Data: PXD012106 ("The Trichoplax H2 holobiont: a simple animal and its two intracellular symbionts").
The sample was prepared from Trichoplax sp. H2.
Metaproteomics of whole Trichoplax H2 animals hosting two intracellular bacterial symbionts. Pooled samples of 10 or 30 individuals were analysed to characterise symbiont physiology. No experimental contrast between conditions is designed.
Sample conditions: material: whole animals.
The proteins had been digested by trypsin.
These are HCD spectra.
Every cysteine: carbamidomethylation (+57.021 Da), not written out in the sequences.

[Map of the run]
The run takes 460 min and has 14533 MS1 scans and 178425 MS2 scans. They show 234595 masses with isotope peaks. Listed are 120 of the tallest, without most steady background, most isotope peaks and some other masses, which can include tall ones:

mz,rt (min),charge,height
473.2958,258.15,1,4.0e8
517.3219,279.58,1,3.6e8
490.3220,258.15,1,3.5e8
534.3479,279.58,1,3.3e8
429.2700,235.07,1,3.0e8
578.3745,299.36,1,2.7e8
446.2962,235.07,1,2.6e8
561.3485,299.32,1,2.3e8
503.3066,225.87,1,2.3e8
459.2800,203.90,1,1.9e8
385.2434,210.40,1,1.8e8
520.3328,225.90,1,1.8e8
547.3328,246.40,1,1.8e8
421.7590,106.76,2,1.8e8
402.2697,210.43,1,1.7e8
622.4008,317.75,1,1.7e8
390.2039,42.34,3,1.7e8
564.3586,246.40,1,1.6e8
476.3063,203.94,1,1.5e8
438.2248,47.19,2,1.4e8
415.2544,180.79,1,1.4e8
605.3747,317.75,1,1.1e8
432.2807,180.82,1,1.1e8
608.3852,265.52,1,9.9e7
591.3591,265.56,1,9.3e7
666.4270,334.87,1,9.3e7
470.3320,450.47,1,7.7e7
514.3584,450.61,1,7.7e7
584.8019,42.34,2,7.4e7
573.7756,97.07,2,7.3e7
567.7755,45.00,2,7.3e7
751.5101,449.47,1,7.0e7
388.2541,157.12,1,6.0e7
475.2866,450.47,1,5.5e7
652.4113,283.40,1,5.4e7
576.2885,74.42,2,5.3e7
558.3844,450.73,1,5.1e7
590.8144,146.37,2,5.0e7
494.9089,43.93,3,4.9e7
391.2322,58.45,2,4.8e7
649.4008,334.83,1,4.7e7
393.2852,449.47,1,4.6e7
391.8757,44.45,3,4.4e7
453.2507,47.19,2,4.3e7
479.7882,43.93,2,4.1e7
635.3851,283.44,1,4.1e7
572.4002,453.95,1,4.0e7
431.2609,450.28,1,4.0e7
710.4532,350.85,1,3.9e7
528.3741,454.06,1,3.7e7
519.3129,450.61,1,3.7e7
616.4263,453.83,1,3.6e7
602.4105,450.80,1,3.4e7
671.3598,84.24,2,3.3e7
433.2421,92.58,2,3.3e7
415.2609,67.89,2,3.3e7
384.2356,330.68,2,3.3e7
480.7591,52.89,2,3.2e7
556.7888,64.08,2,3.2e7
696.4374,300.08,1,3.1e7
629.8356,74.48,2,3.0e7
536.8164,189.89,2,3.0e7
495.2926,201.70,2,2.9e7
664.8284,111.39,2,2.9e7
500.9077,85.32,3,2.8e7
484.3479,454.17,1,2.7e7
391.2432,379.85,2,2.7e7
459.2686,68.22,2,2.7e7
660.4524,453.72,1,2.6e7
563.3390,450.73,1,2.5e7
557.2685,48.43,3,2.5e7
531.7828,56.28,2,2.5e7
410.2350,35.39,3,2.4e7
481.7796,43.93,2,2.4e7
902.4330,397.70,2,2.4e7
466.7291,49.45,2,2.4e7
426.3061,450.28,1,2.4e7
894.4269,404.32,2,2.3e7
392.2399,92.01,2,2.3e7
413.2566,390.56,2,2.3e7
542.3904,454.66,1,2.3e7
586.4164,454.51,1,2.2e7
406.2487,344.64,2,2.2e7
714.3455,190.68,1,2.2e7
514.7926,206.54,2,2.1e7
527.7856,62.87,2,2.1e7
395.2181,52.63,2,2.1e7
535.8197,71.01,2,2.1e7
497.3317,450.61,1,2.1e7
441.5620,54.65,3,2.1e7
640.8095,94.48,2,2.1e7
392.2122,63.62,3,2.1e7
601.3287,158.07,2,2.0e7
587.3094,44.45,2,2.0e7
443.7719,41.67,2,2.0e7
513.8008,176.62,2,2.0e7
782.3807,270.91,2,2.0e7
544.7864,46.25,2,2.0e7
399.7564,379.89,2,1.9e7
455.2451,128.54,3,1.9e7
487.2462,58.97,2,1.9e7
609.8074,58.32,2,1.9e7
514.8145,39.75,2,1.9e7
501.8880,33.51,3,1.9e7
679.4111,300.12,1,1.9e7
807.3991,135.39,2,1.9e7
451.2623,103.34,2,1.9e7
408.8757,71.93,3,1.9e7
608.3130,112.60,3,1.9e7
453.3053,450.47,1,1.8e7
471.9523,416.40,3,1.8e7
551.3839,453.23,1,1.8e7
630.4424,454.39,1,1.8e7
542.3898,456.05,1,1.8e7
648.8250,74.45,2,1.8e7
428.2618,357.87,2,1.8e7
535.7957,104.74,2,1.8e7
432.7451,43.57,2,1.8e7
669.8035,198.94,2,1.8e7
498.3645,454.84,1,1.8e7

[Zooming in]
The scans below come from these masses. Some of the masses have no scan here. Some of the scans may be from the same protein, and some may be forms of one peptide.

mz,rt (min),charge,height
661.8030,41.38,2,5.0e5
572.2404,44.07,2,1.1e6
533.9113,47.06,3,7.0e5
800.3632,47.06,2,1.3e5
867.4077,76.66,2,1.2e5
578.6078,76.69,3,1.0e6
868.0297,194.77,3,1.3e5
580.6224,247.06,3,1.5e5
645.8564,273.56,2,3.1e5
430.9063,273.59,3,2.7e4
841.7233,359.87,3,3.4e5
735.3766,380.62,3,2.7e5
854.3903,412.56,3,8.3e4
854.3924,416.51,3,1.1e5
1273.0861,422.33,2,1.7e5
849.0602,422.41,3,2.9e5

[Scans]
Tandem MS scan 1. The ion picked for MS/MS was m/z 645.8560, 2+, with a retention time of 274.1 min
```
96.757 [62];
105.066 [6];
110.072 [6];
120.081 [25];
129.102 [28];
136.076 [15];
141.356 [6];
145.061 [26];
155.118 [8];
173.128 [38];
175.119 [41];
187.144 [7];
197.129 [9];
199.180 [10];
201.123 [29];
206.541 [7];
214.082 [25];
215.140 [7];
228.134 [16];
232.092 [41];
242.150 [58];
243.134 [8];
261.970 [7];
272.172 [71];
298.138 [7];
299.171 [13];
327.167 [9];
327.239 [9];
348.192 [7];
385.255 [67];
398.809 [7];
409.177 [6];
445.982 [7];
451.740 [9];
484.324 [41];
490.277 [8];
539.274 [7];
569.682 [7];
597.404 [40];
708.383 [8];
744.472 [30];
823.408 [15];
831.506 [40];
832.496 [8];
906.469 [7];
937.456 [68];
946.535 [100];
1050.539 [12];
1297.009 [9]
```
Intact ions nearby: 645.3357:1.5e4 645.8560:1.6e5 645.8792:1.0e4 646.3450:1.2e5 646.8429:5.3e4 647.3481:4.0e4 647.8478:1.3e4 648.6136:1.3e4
Call: SGSIDSFLVLPR
Match confidence: confident, 99%
Source protein: IgGFc-binding protein N-terminal domain-containing protein (TRIADDRAFT_54093, B3RR32, Trichoplax adhaerens)
Fragment matches: 120.081 Imm-F | 145.061 b(2) | 173.128 internal SI-CO | 175.119 y(1) | 201.123 internal SI | 214.082 b(3)-H2O | 232.092 b(3) | 272.172 y(2) | 327.167 b(4)-H2O | 348.192 internal SFL | 385.255 y(3) | 484.324 y(4) | 597.404 y(5) | 744.472 y(6) | 831.506 y(7) | 946.535 y(8)
Probable second peptide in the scan: AGLINDAFMLAR, charge 2, m/z 646.34; its peaks: 242.150 b(3) | 490.277 y(4) | 708.383 y(6) | 823.408 y(7) | 937.456 y(8) | 1050.539 y(9)

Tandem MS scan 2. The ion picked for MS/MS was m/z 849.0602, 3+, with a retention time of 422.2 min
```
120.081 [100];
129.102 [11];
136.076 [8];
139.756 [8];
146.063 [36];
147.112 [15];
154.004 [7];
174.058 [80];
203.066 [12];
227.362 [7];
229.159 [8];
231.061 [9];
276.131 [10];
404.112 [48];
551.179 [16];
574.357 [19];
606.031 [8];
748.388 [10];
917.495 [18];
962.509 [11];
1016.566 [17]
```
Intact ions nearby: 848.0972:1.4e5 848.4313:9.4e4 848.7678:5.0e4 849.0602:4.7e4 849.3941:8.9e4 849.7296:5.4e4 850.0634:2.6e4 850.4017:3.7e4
Call: [+42.0106]-MDDFQSAEETSFVVDEVSNIIK
Match confidence: fairly confident, 90%
Source protein: Dynein light chain Tctex-type 1 (TRIADDRAFT_36024, B3RYC2, Trichoplax adhaerens)
Fragment matches: 120.081 Imm-F | 129.102 y(1)-H2O | 146.063 a(1) | 147.112 y(1) | 174.058 b(1) | 203.066 internal DD-CO | 231.061 internal DD | 404.112 b(3) | 551.179 b(4) | 574.357 y(5) | 917.495 y(8) | 1016.566 y(9)

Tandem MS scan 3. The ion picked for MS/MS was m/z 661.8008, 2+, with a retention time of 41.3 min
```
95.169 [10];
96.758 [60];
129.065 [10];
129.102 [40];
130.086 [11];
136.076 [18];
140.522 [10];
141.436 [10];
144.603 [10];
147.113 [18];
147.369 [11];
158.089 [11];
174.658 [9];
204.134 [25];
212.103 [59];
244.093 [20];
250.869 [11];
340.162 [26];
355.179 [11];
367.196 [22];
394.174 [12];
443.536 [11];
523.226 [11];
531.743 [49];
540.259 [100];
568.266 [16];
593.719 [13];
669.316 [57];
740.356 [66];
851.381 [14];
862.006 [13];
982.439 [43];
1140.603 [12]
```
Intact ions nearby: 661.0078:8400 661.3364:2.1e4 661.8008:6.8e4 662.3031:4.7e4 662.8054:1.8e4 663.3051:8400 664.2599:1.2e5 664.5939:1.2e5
Call: AGDPNQATSNYGK
Match confidence: confident, 99%
Source protein: IgGFc-binding protein N-terminal domain-containing protein (TRIADDRAFT_54093, B3RR32, Trichoplax adhaerens)
Fragment matches: 129.065 b(2) | 129.102 y(1)-H2O | 130.086 y(1)-NH3 | 136.076 Imm-Y | 147.113 y(1) | 204.134 y(2) | 212.103 internal PN | 244.093 b(3) | 340.162 internal PNQ | 367.196 y(3) | 531.743 y(10)-NH3^2 | 540.259 y(10)^2 | 568.266 y(5) | 669.316 y(6) | 740.356 y(7) | 851.381 y(8)-NH3

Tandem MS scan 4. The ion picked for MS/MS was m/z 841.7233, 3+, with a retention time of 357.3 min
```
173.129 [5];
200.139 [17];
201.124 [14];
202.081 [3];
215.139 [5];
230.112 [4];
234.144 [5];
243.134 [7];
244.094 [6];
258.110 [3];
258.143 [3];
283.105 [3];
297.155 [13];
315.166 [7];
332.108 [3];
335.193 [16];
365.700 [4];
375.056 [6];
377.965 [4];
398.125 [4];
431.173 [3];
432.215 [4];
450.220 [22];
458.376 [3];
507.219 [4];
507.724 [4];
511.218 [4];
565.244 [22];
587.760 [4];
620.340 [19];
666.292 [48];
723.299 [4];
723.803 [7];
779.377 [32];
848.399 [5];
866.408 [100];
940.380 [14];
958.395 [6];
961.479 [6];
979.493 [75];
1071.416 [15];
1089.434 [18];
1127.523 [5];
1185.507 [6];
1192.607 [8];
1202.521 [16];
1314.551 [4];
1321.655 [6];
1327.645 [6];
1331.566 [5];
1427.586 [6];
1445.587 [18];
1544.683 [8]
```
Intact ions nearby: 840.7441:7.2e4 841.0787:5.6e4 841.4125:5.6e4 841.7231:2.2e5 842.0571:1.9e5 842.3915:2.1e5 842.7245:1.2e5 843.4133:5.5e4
Call: ELEIAEQHLEEDAAM[+15.9949]FDEFLK
Match confidence: tentative, 60%
Source protein: DUF4200 domain-containing protein (TRIADDRAFT_63550, B3RID5, Trichoplax adhaerens), if the peptide is right
Fragment matches: 215.139 a(2) | 243.134 b(2) | 666.292 y(11)^2 | 1185.507 y(10)-NH3 | 1192.607 b(10) | 1202.521 y(10) | 1314.551 y(11)-NH3 | 1331.566 y(11)

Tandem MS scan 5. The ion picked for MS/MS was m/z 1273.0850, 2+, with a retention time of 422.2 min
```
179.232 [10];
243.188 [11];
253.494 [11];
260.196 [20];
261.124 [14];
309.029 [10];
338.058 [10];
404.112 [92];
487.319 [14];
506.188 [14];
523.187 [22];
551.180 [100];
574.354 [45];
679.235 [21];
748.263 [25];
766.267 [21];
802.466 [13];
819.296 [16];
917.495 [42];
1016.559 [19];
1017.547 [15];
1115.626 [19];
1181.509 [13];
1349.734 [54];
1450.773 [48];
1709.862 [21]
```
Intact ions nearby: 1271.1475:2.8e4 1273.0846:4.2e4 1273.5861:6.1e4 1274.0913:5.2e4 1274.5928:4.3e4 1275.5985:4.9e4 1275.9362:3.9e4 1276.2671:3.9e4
Same neutral mass as scan 2, in a different charge state and at about the same time. Shared peaks include scan 2's b(3), b(4), y(5), y(8) and y(9).
Call: [+42.0106]-MDDFQSAEETSFVVDEVSNIIK
Match confidence: confident, 99%
Source protein: Dynein light chain Tctex-type 1 (TRIADDRAFT_36024, B3RYC2, Trichoplax adhaerens)
Fragment matches: 260.196 y(2) | 404.112 b(3) | 487.319 y(4) | 506.188 internal DDFQ | 523.187 a(4) | 551.180 b(4) | 574.354 y(5) | 679.235 b(5) | 748.263 b(6)-H2O | 766.267 b(6) | 802.466 y(7) | 819.296 b(7)-H2O | 917.495 y(8) | 1016.559 y(9) | 1115.626 y(10) | 1349.734 y(12) | 1450.773 y(13)

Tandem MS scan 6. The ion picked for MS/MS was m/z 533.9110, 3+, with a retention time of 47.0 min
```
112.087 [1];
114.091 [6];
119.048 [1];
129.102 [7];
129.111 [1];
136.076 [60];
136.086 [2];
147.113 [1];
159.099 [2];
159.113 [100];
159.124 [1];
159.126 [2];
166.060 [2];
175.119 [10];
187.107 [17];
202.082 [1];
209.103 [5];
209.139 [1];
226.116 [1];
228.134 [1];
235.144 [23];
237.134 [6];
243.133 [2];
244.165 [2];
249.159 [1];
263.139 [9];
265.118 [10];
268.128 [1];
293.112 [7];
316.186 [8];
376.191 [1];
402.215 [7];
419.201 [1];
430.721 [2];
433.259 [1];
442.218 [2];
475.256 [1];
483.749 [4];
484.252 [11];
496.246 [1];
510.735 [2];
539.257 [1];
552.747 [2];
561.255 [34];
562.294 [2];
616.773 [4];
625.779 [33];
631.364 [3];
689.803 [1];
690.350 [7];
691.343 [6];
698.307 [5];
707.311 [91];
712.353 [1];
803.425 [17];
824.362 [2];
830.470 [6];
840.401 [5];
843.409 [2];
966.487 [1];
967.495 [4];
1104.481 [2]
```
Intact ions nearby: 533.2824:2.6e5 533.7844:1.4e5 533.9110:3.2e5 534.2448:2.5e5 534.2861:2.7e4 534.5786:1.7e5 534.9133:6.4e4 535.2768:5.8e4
Call: SVYETCNDRVNSR
Match confidence: confident, 99%
Source protein: Ubiquinol-cytochrome C reductase hinge domain-containing protein (TRIADDRAFT_63457, B3RIF7, Trichoplax adhaerens)
Fragment matches: 112.087 Imm-R-NH3 | 136.076 Imm-Y | 159.113 a(2) | 175.119 y(1) | 187.107 b(2) | 202.082 internal NS | 235.144 internal VY-CO | 263.139 internal VY | 265.118 internal YE-CO | 293.112 internal YE | 316.186 y(5)^2 | 376.191 y(3) | 430.721 y(7)^2 | 475.256 y(4) | 510.735 y(8)^2 | 552.747 y(9)-NH3^2 | 561.255 y(9)^2 | 616.773 y(10)-H2O^2 | 625.779 y(10)^2 | 631.364 y(5) | 698.307 y(11)-H2O^2 | 707.311 y(11)^2 | 843.409 y(7)-NH3 | 1104.481 y(9)-NH3

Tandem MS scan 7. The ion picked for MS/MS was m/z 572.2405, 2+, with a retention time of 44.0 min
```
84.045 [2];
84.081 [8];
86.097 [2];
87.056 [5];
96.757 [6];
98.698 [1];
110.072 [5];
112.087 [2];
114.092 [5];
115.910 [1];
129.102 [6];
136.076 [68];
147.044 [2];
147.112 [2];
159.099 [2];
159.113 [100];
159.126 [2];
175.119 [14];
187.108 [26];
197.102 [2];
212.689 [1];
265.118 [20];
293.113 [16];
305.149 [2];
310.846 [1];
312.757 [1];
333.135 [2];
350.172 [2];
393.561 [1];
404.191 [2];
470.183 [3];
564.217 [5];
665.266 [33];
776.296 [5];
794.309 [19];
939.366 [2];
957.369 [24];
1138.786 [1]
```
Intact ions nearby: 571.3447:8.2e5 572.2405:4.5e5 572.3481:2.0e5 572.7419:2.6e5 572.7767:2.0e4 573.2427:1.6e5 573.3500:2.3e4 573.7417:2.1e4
Against scan 6, the neutral mass is about 456.24 Da lighter. Shared peaks include scan 6's b(2) and y(1). Shifted by that mass, divided by the ion's charge: scan 6's y(9)^2 to 333.135 (y(5)^2 here).
Call: SVYETCNDR
Match confidence: confident, 99%
Source protein: Ubiquinol-cytochrome C reductase hinge domain-containing protein (TRIADDRAFT_63457, B3RIF7, Trichoplax adhaerens)
Fragment matches: 84.045 Imm-E-H2O | 87.056 Imm-N | 112.087 Imm-R-NH3 | 136.076 Imm-Y | 159.113 a(2) | 175.119 y(1) | 187.108 b(2) | 265.118 internal YE-CO | 293.113 internal YE | 333.135 y(5)^2 | 350.172 b(3) | 404.191 y(3) | 470.183 y(7)-H2O^2 | 564.217 y(4) | 665.266 y(5) | 776.296 y(6)-H2O | 794.309 y(6) | 939.366 y(7)-H2O | 957.369 y(7)

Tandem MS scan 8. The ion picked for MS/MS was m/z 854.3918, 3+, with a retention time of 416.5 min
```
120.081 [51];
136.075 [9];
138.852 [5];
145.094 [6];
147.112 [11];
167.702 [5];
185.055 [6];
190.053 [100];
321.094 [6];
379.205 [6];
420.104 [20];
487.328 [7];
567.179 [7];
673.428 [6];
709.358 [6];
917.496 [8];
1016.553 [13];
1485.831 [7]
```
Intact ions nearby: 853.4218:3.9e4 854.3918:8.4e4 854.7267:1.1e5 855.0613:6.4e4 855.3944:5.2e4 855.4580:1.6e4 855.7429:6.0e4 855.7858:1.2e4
Against scan 2, this peptide measures about 15.99 Da heavier. Shared peaks include scan 2's y(1), y(8) and y(9). Shifted by that mass: scan 2's b(1) to 190.053, b(3) to 420.104, b(4) to 567.179.
Call: [+42.0106]-M[+15.9949]DDFQSAEETSFVVDEVSNIIK
Match confidence: fairly confident, 90%
Source protein: Dynein light chain Tctex-type 1 (TRIADDRAFT_36024, B3RYC2, Trichoplax adhaerens)
Fragment matches: 120.081 Imm-F | 147.112 y(1) | 190.053 b(1) | 420.104 b(3) | 487.328 y(4) | 567.179 b(4) | 673.428 y(6) | 917.496 y(8) | 1016.553 y(9)

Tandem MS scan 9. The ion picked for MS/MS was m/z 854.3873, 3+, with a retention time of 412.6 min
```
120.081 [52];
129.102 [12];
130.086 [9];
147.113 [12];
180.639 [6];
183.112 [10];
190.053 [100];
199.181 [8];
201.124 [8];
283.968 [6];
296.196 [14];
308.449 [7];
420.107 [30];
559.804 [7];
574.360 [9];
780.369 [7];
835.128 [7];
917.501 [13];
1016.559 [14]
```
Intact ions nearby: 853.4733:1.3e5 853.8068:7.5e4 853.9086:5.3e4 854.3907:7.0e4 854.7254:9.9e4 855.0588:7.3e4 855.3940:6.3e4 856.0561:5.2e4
The same precursor as scan 8, but 4 min earlier. Recurring here: that scan's b(1), b(3), y(1), y(8) and y(9).
Call: [+42.0106]-M[+15.9949]DDFQSAEETSFVVDEVSNIIK
Match confidence: fairly confident, 90%
Source protein: Dynein light chain Tctex-type 1 (TRIADDRAFT_36024, B3RYC2, Trichoplax adhaerens)
Fragment matches: 120.081 Imm-F | 129.102 y(1)-H2O | 130.086 y(1)-NH3 | 147.113 y(1) | 190.053 b(1) | 420.107 b(3) | 574.360 y(5) | 917.501 y(8) | 1016.559 y(9)

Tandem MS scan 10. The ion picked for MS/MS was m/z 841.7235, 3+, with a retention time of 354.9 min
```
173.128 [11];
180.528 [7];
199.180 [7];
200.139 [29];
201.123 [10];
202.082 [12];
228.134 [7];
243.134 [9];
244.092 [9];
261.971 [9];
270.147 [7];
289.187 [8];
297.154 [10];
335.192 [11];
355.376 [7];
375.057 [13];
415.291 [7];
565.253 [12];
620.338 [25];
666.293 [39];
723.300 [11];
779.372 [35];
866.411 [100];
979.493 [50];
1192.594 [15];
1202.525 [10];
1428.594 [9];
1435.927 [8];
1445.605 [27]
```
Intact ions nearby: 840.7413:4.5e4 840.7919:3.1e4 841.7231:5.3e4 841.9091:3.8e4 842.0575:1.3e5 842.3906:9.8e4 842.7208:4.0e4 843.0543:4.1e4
Call: ELEIAEQHLEEDAAM[+15.9949]FDEFLK
Match confidence: tentative, 60%
Source protein: DUF4200 domain-containing protein (TRIADDRAFT_63550, B3RID5, Trichoplax adhaerens), if the peptide is right
Fragment matches: 243.134 b(2) | 666.293 y(11)^2 | 1192.594 b(10) | 1202.525 y(10)

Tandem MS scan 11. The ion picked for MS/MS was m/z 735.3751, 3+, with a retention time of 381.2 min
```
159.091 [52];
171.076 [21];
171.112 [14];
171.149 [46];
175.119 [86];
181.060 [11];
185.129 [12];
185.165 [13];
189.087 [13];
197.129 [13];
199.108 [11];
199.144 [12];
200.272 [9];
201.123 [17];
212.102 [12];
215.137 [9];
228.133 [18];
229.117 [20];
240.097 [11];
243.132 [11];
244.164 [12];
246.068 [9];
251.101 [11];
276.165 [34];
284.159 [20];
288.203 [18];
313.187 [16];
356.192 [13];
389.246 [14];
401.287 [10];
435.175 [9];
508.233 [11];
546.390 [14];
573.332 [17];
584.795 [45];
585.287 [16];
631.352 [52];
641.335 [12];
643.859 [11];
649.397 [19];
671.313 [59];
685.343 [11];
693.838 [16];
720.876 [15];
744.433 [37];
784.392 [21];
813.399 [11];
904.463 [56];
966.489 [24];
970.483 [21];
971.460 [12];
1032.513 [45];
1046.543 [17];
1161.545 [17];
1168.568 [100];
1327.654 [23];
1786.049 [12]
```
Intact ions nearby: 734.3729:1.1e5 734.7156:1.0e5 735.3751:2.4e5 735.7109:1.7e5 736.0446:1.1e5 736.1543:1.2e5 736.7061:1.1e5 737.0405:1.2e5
Call: INQWTSTIVEQCLNQLTR
Match confidence: confident, 99%
Source protein: Dynein light chain Tctex-type 1 (TRIADDRAFT_36024, B3RYC2, Trichoplax adhaerens)
Fragment matches: 159.091 Imm-W | 175.119 y(1) | 228.133 b(2) | 276.165 y(2) | 356.192 b(3) | 389.246 y(3) | 631.352 y(5) | 744.433 y(6) | 813.399 b(7)-H2O | 904.463 y(7) | 1032.513 y(8) | 1161.545 y(9)

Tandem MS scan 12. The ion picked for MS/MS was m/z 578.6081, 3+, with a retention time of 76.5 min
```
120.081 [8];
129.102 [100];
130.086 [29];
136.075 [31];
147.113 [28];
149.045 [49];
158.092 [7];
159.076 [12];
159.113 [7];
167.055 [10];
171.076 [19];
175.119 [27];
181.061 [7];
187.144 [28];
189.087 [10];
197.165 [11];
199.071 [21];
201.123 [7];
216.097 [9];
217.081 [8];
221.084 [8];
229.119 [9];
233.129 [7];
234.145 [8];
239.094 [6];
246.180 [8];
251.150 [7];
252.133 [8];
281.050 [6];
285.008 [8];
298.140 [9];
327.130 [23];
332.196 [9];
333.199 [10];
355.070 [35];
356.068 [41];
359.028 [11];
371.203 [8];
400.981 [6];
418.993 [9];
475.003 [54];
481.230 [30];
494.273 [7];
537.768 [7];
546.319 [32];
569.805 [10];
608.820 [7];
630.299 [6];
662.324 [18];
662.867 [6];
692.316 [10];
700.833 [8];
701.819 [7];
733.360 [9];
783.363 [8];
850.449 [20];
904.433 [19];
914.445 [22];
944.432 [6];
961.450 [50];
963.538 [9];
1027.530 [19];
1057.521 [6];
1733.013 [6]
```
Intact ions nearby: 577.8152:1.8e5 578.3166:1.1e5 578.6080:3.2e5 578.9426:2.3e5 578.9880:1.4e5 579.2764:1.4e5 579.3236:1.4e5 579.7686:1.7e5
Call: ESVENTLGGNAYQHSK
Match confidence: confident, 99%
Source protein: Dynein light chain Tctex-type 1 (TRIADDRAFT_36024, B3RYC2, Trichoplax adhaerens)
Fragment matches: 129.102 y(1)-H2O | 130.086 y(1)-NH3 | 136.075 Imm-Y | 147.113 y(1) | 189.087 a(2) | 199.071 b(2)-H2O | 217.081 b(2) | 234.145 y(2) | 298.140 b(3)-H2O | 371.203 y(3) | 481.230 y(9)^2 | 537.768 y(10)^2 | 662.324 y(5) | 700.833 y(13)-H2O^2 | 733.360 y(6) | 904.433 y(8) | 944.432 y(9)-NH3 | 961.450 y(9)

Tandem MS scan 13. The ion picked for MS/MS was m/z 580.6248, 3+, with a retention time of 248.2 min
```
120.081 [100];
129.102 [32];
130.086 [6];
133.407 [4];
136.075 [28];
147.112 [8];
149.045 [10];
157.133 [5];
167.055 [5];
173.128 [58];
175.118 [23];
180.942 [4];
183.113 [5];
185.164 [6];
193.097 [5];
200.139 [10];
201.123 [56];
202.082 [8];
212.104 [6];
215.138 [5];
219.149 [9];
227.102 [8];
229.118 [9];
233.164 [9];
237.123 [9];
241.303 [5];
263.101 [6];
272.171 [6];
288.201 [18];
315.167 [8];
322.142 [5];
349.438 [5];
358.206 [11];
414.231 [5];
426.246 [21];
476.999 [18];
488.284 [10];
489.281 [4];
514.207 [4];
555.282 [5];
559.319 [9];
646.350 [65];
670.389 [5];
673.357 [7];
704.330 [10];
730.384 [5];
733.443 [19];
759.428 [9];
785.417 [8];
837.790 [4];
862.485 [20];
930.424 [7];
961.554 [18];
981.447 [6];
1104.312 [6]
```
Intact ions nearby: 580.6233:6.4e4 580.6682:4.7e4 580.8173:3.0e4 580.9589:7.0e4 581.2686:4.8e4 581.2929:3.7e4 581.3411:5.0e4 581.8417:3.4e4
Call: unassigned

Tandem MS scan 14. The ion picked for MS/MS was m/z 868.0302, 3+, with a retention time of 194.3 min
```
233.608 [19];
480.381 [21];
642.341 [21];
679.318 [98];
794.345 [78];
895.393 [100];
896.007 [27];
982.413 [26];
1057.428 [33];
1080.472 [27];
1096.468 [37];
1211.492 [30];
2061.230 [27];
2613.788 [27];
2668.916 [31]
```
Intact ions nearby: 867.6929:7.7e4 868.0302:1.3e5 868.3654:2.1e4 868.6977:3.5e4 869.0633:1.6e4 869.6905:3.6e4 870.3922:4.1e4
Call: N[+0.9840]GAGLHTASSCFWDNSTDGSCTVR isolated at M+1
Match confidence: fairly confident, 90%
Source protein: Dynein light chain Tctex-type 1 (TRIADDRAFT_36024, B3RYC2, Trichoplax adhaerens)
Fragment matches: 679.318 y(6) | 794.345 y(7) | 895.393 y(8) | 1057.428 b(11) | 1096.468 y(10) | 1211.492 y(11)

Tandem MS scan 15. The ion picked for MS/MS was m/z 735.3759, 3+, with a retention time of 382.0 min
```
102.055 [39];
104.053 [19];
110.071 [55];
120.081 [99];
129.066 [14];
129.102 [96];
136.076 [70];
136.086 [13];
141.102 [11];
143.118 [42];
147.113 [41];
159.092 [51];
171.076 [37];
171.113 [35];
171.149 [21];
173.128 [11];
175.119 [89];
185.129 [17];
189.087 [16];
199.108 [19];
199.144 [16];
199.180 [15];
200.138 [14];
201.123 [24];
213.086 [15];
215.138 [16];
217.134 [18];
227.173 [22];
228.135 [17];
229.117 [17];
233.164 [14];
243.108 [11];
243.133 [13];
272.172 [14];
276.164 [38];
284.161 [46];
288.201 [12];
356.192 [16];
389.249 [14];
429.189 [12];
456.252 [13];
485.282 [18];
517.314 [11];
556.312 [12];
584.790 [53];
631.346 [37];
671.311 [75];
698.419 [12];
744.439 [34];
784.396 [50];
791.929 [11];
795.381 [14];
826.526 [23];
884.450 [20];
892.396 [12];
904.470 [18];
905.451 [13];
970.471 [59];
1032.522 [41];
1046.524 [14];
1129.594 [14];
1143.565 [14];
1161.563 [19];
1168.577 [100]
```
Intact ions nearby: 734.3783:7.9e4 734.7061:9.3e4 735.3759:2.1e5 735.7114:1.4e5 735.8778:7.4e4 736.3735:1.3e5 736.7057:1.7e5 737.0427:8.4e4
The same precursor as scan 11. Recurring here: scan 11's y(1), y(2), y(3), y(5), y(6), y(7), y(8) and y(9).
Call: INQWTSTIVEQCLNQLTR
Match confidence: confident, 99%
Source protein: Dynein light chain Tctex-type 1 (TRIADDRAFT_36024, B3RYC2, Trichoplax adhaerens)
Fragment matches: 102.055 Imm-E | 159.092 Imm-W | 175.119 y(1) | 200.138 a(2) | 228.135 b(2) | 276.164 y(2) | 356.192 b(3) | 389.249 y(3) | 429.189 internal NQW | 517.314 y(4) | 631.346 y(5) | 744.439 y(6) | 904.470 y(7) | 1032.522 y(8) | 1143.565 y(9)-H2O | 1161.563 y(9)

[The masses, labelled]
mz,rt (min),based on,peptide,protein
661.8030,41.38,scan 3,AGDPNQATSNYGK,IgGFc-binding protein N-terminal domain-containing protein (B3RR32)
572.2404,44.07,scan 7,SVYETCNDR,Ubiquinol-cytochrome C reductase hinge domain-containing protein (B3RIF7)
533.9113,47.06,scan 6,SVYETCNDRVNSR,Ubiquinol-cytochrome C reductase hinge domain-containing protein (B3RIF7)
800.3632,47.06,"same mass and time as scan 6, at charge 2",SVYETCNDRVNSR,Ubiquinol-cytochrome C reductase hinge domain-containing protein (B3RIF7)
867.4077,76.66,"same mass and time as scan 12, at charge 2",ESVENTLGGNAYQHSK,Dynein light chain Tctex-type 1 (B3RYC2)
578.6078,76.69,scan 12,ESVENTLGGNAYQHSK,Dynein light chain Tctex-type 1 (B3RYC2)
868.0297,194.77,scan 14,N[+0.9840]GAGLHTASSCFWDNSTDGSCTVR isolated at M+1,Dynein light chain Tctex-type 1 (B3RYC2)
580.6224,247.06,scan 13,unknown,-
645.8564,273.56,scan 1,SGSIDSFLVLPR,IgGFc-binding protein N-terminal domain-containing protein (B3RR32)
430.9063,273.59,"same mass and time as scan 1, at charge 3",SGSIDSFLVLPR,IgGFc-binding protein N-terminal domain-containing protein (B3RR32)
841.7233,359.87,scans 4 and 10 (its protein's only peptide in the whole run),ELEIAEQHLEEDAAM[+15.9949]FDEFLK (uncertain),"DUF4200 domain-containing protein (B3RID5), if the peptide is right (rests on one peptide)"
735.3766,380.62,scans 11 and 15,INQWTSTIVEQCLNQLTR,Dynein light chain Tctex-type 1 (B3RYC2)
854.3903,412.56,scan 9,[+42.0106]-M[+15.9949]DDFQSAEETSFVVDEVSNIIK,Dynein light chain Tctex-type 1 (B3RYC2)
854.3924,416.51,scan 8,[+42.0106]-M[+15.9949]DDFQSAEETSFVVDEVSNIIK,Dynein light chain Tctex-type 1 (B3RYC2)
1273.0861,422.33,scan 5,[+42.0106]-MDDFQSAEETSFVVDEVSNIIK,Dynein light chain Tctex-type 1 (B3RYC2)
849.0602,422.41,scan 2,[+42.0106]-MDDFQSAEETSFVVDEVSNIIK,Dynein light chain Tctex-type 1 (B3RYC2)

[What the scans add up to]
- Scans 1 and 3: 2 peptides of IgGFc-binding protein N-terminal domain-containing protein (TRIADDRAFT_54093, B3RR32, Trichoplax adhaerens). These scans cover residues 30-42 and 129-140 of its 679 residues.
- Scans 2, 5, 8, 9, 11, 12, 14 and 15: 4 peptides of Dynein light chain Tctex-type 1 (TRIADDRAFT_36024, B3RYC2, Trichoplax adhaerens). These scans cover residues 1-56 and 73-96 of its 113 residues.
- Scans 6 and 7: 2 peptides of Ubiquinol-cytochrome C reductase hinge domain-containing protein (TRIADDRAFT_63457, B3RIF7, Trichoplax adhaerens). These scans cover residues 73-85 of its 116 residues.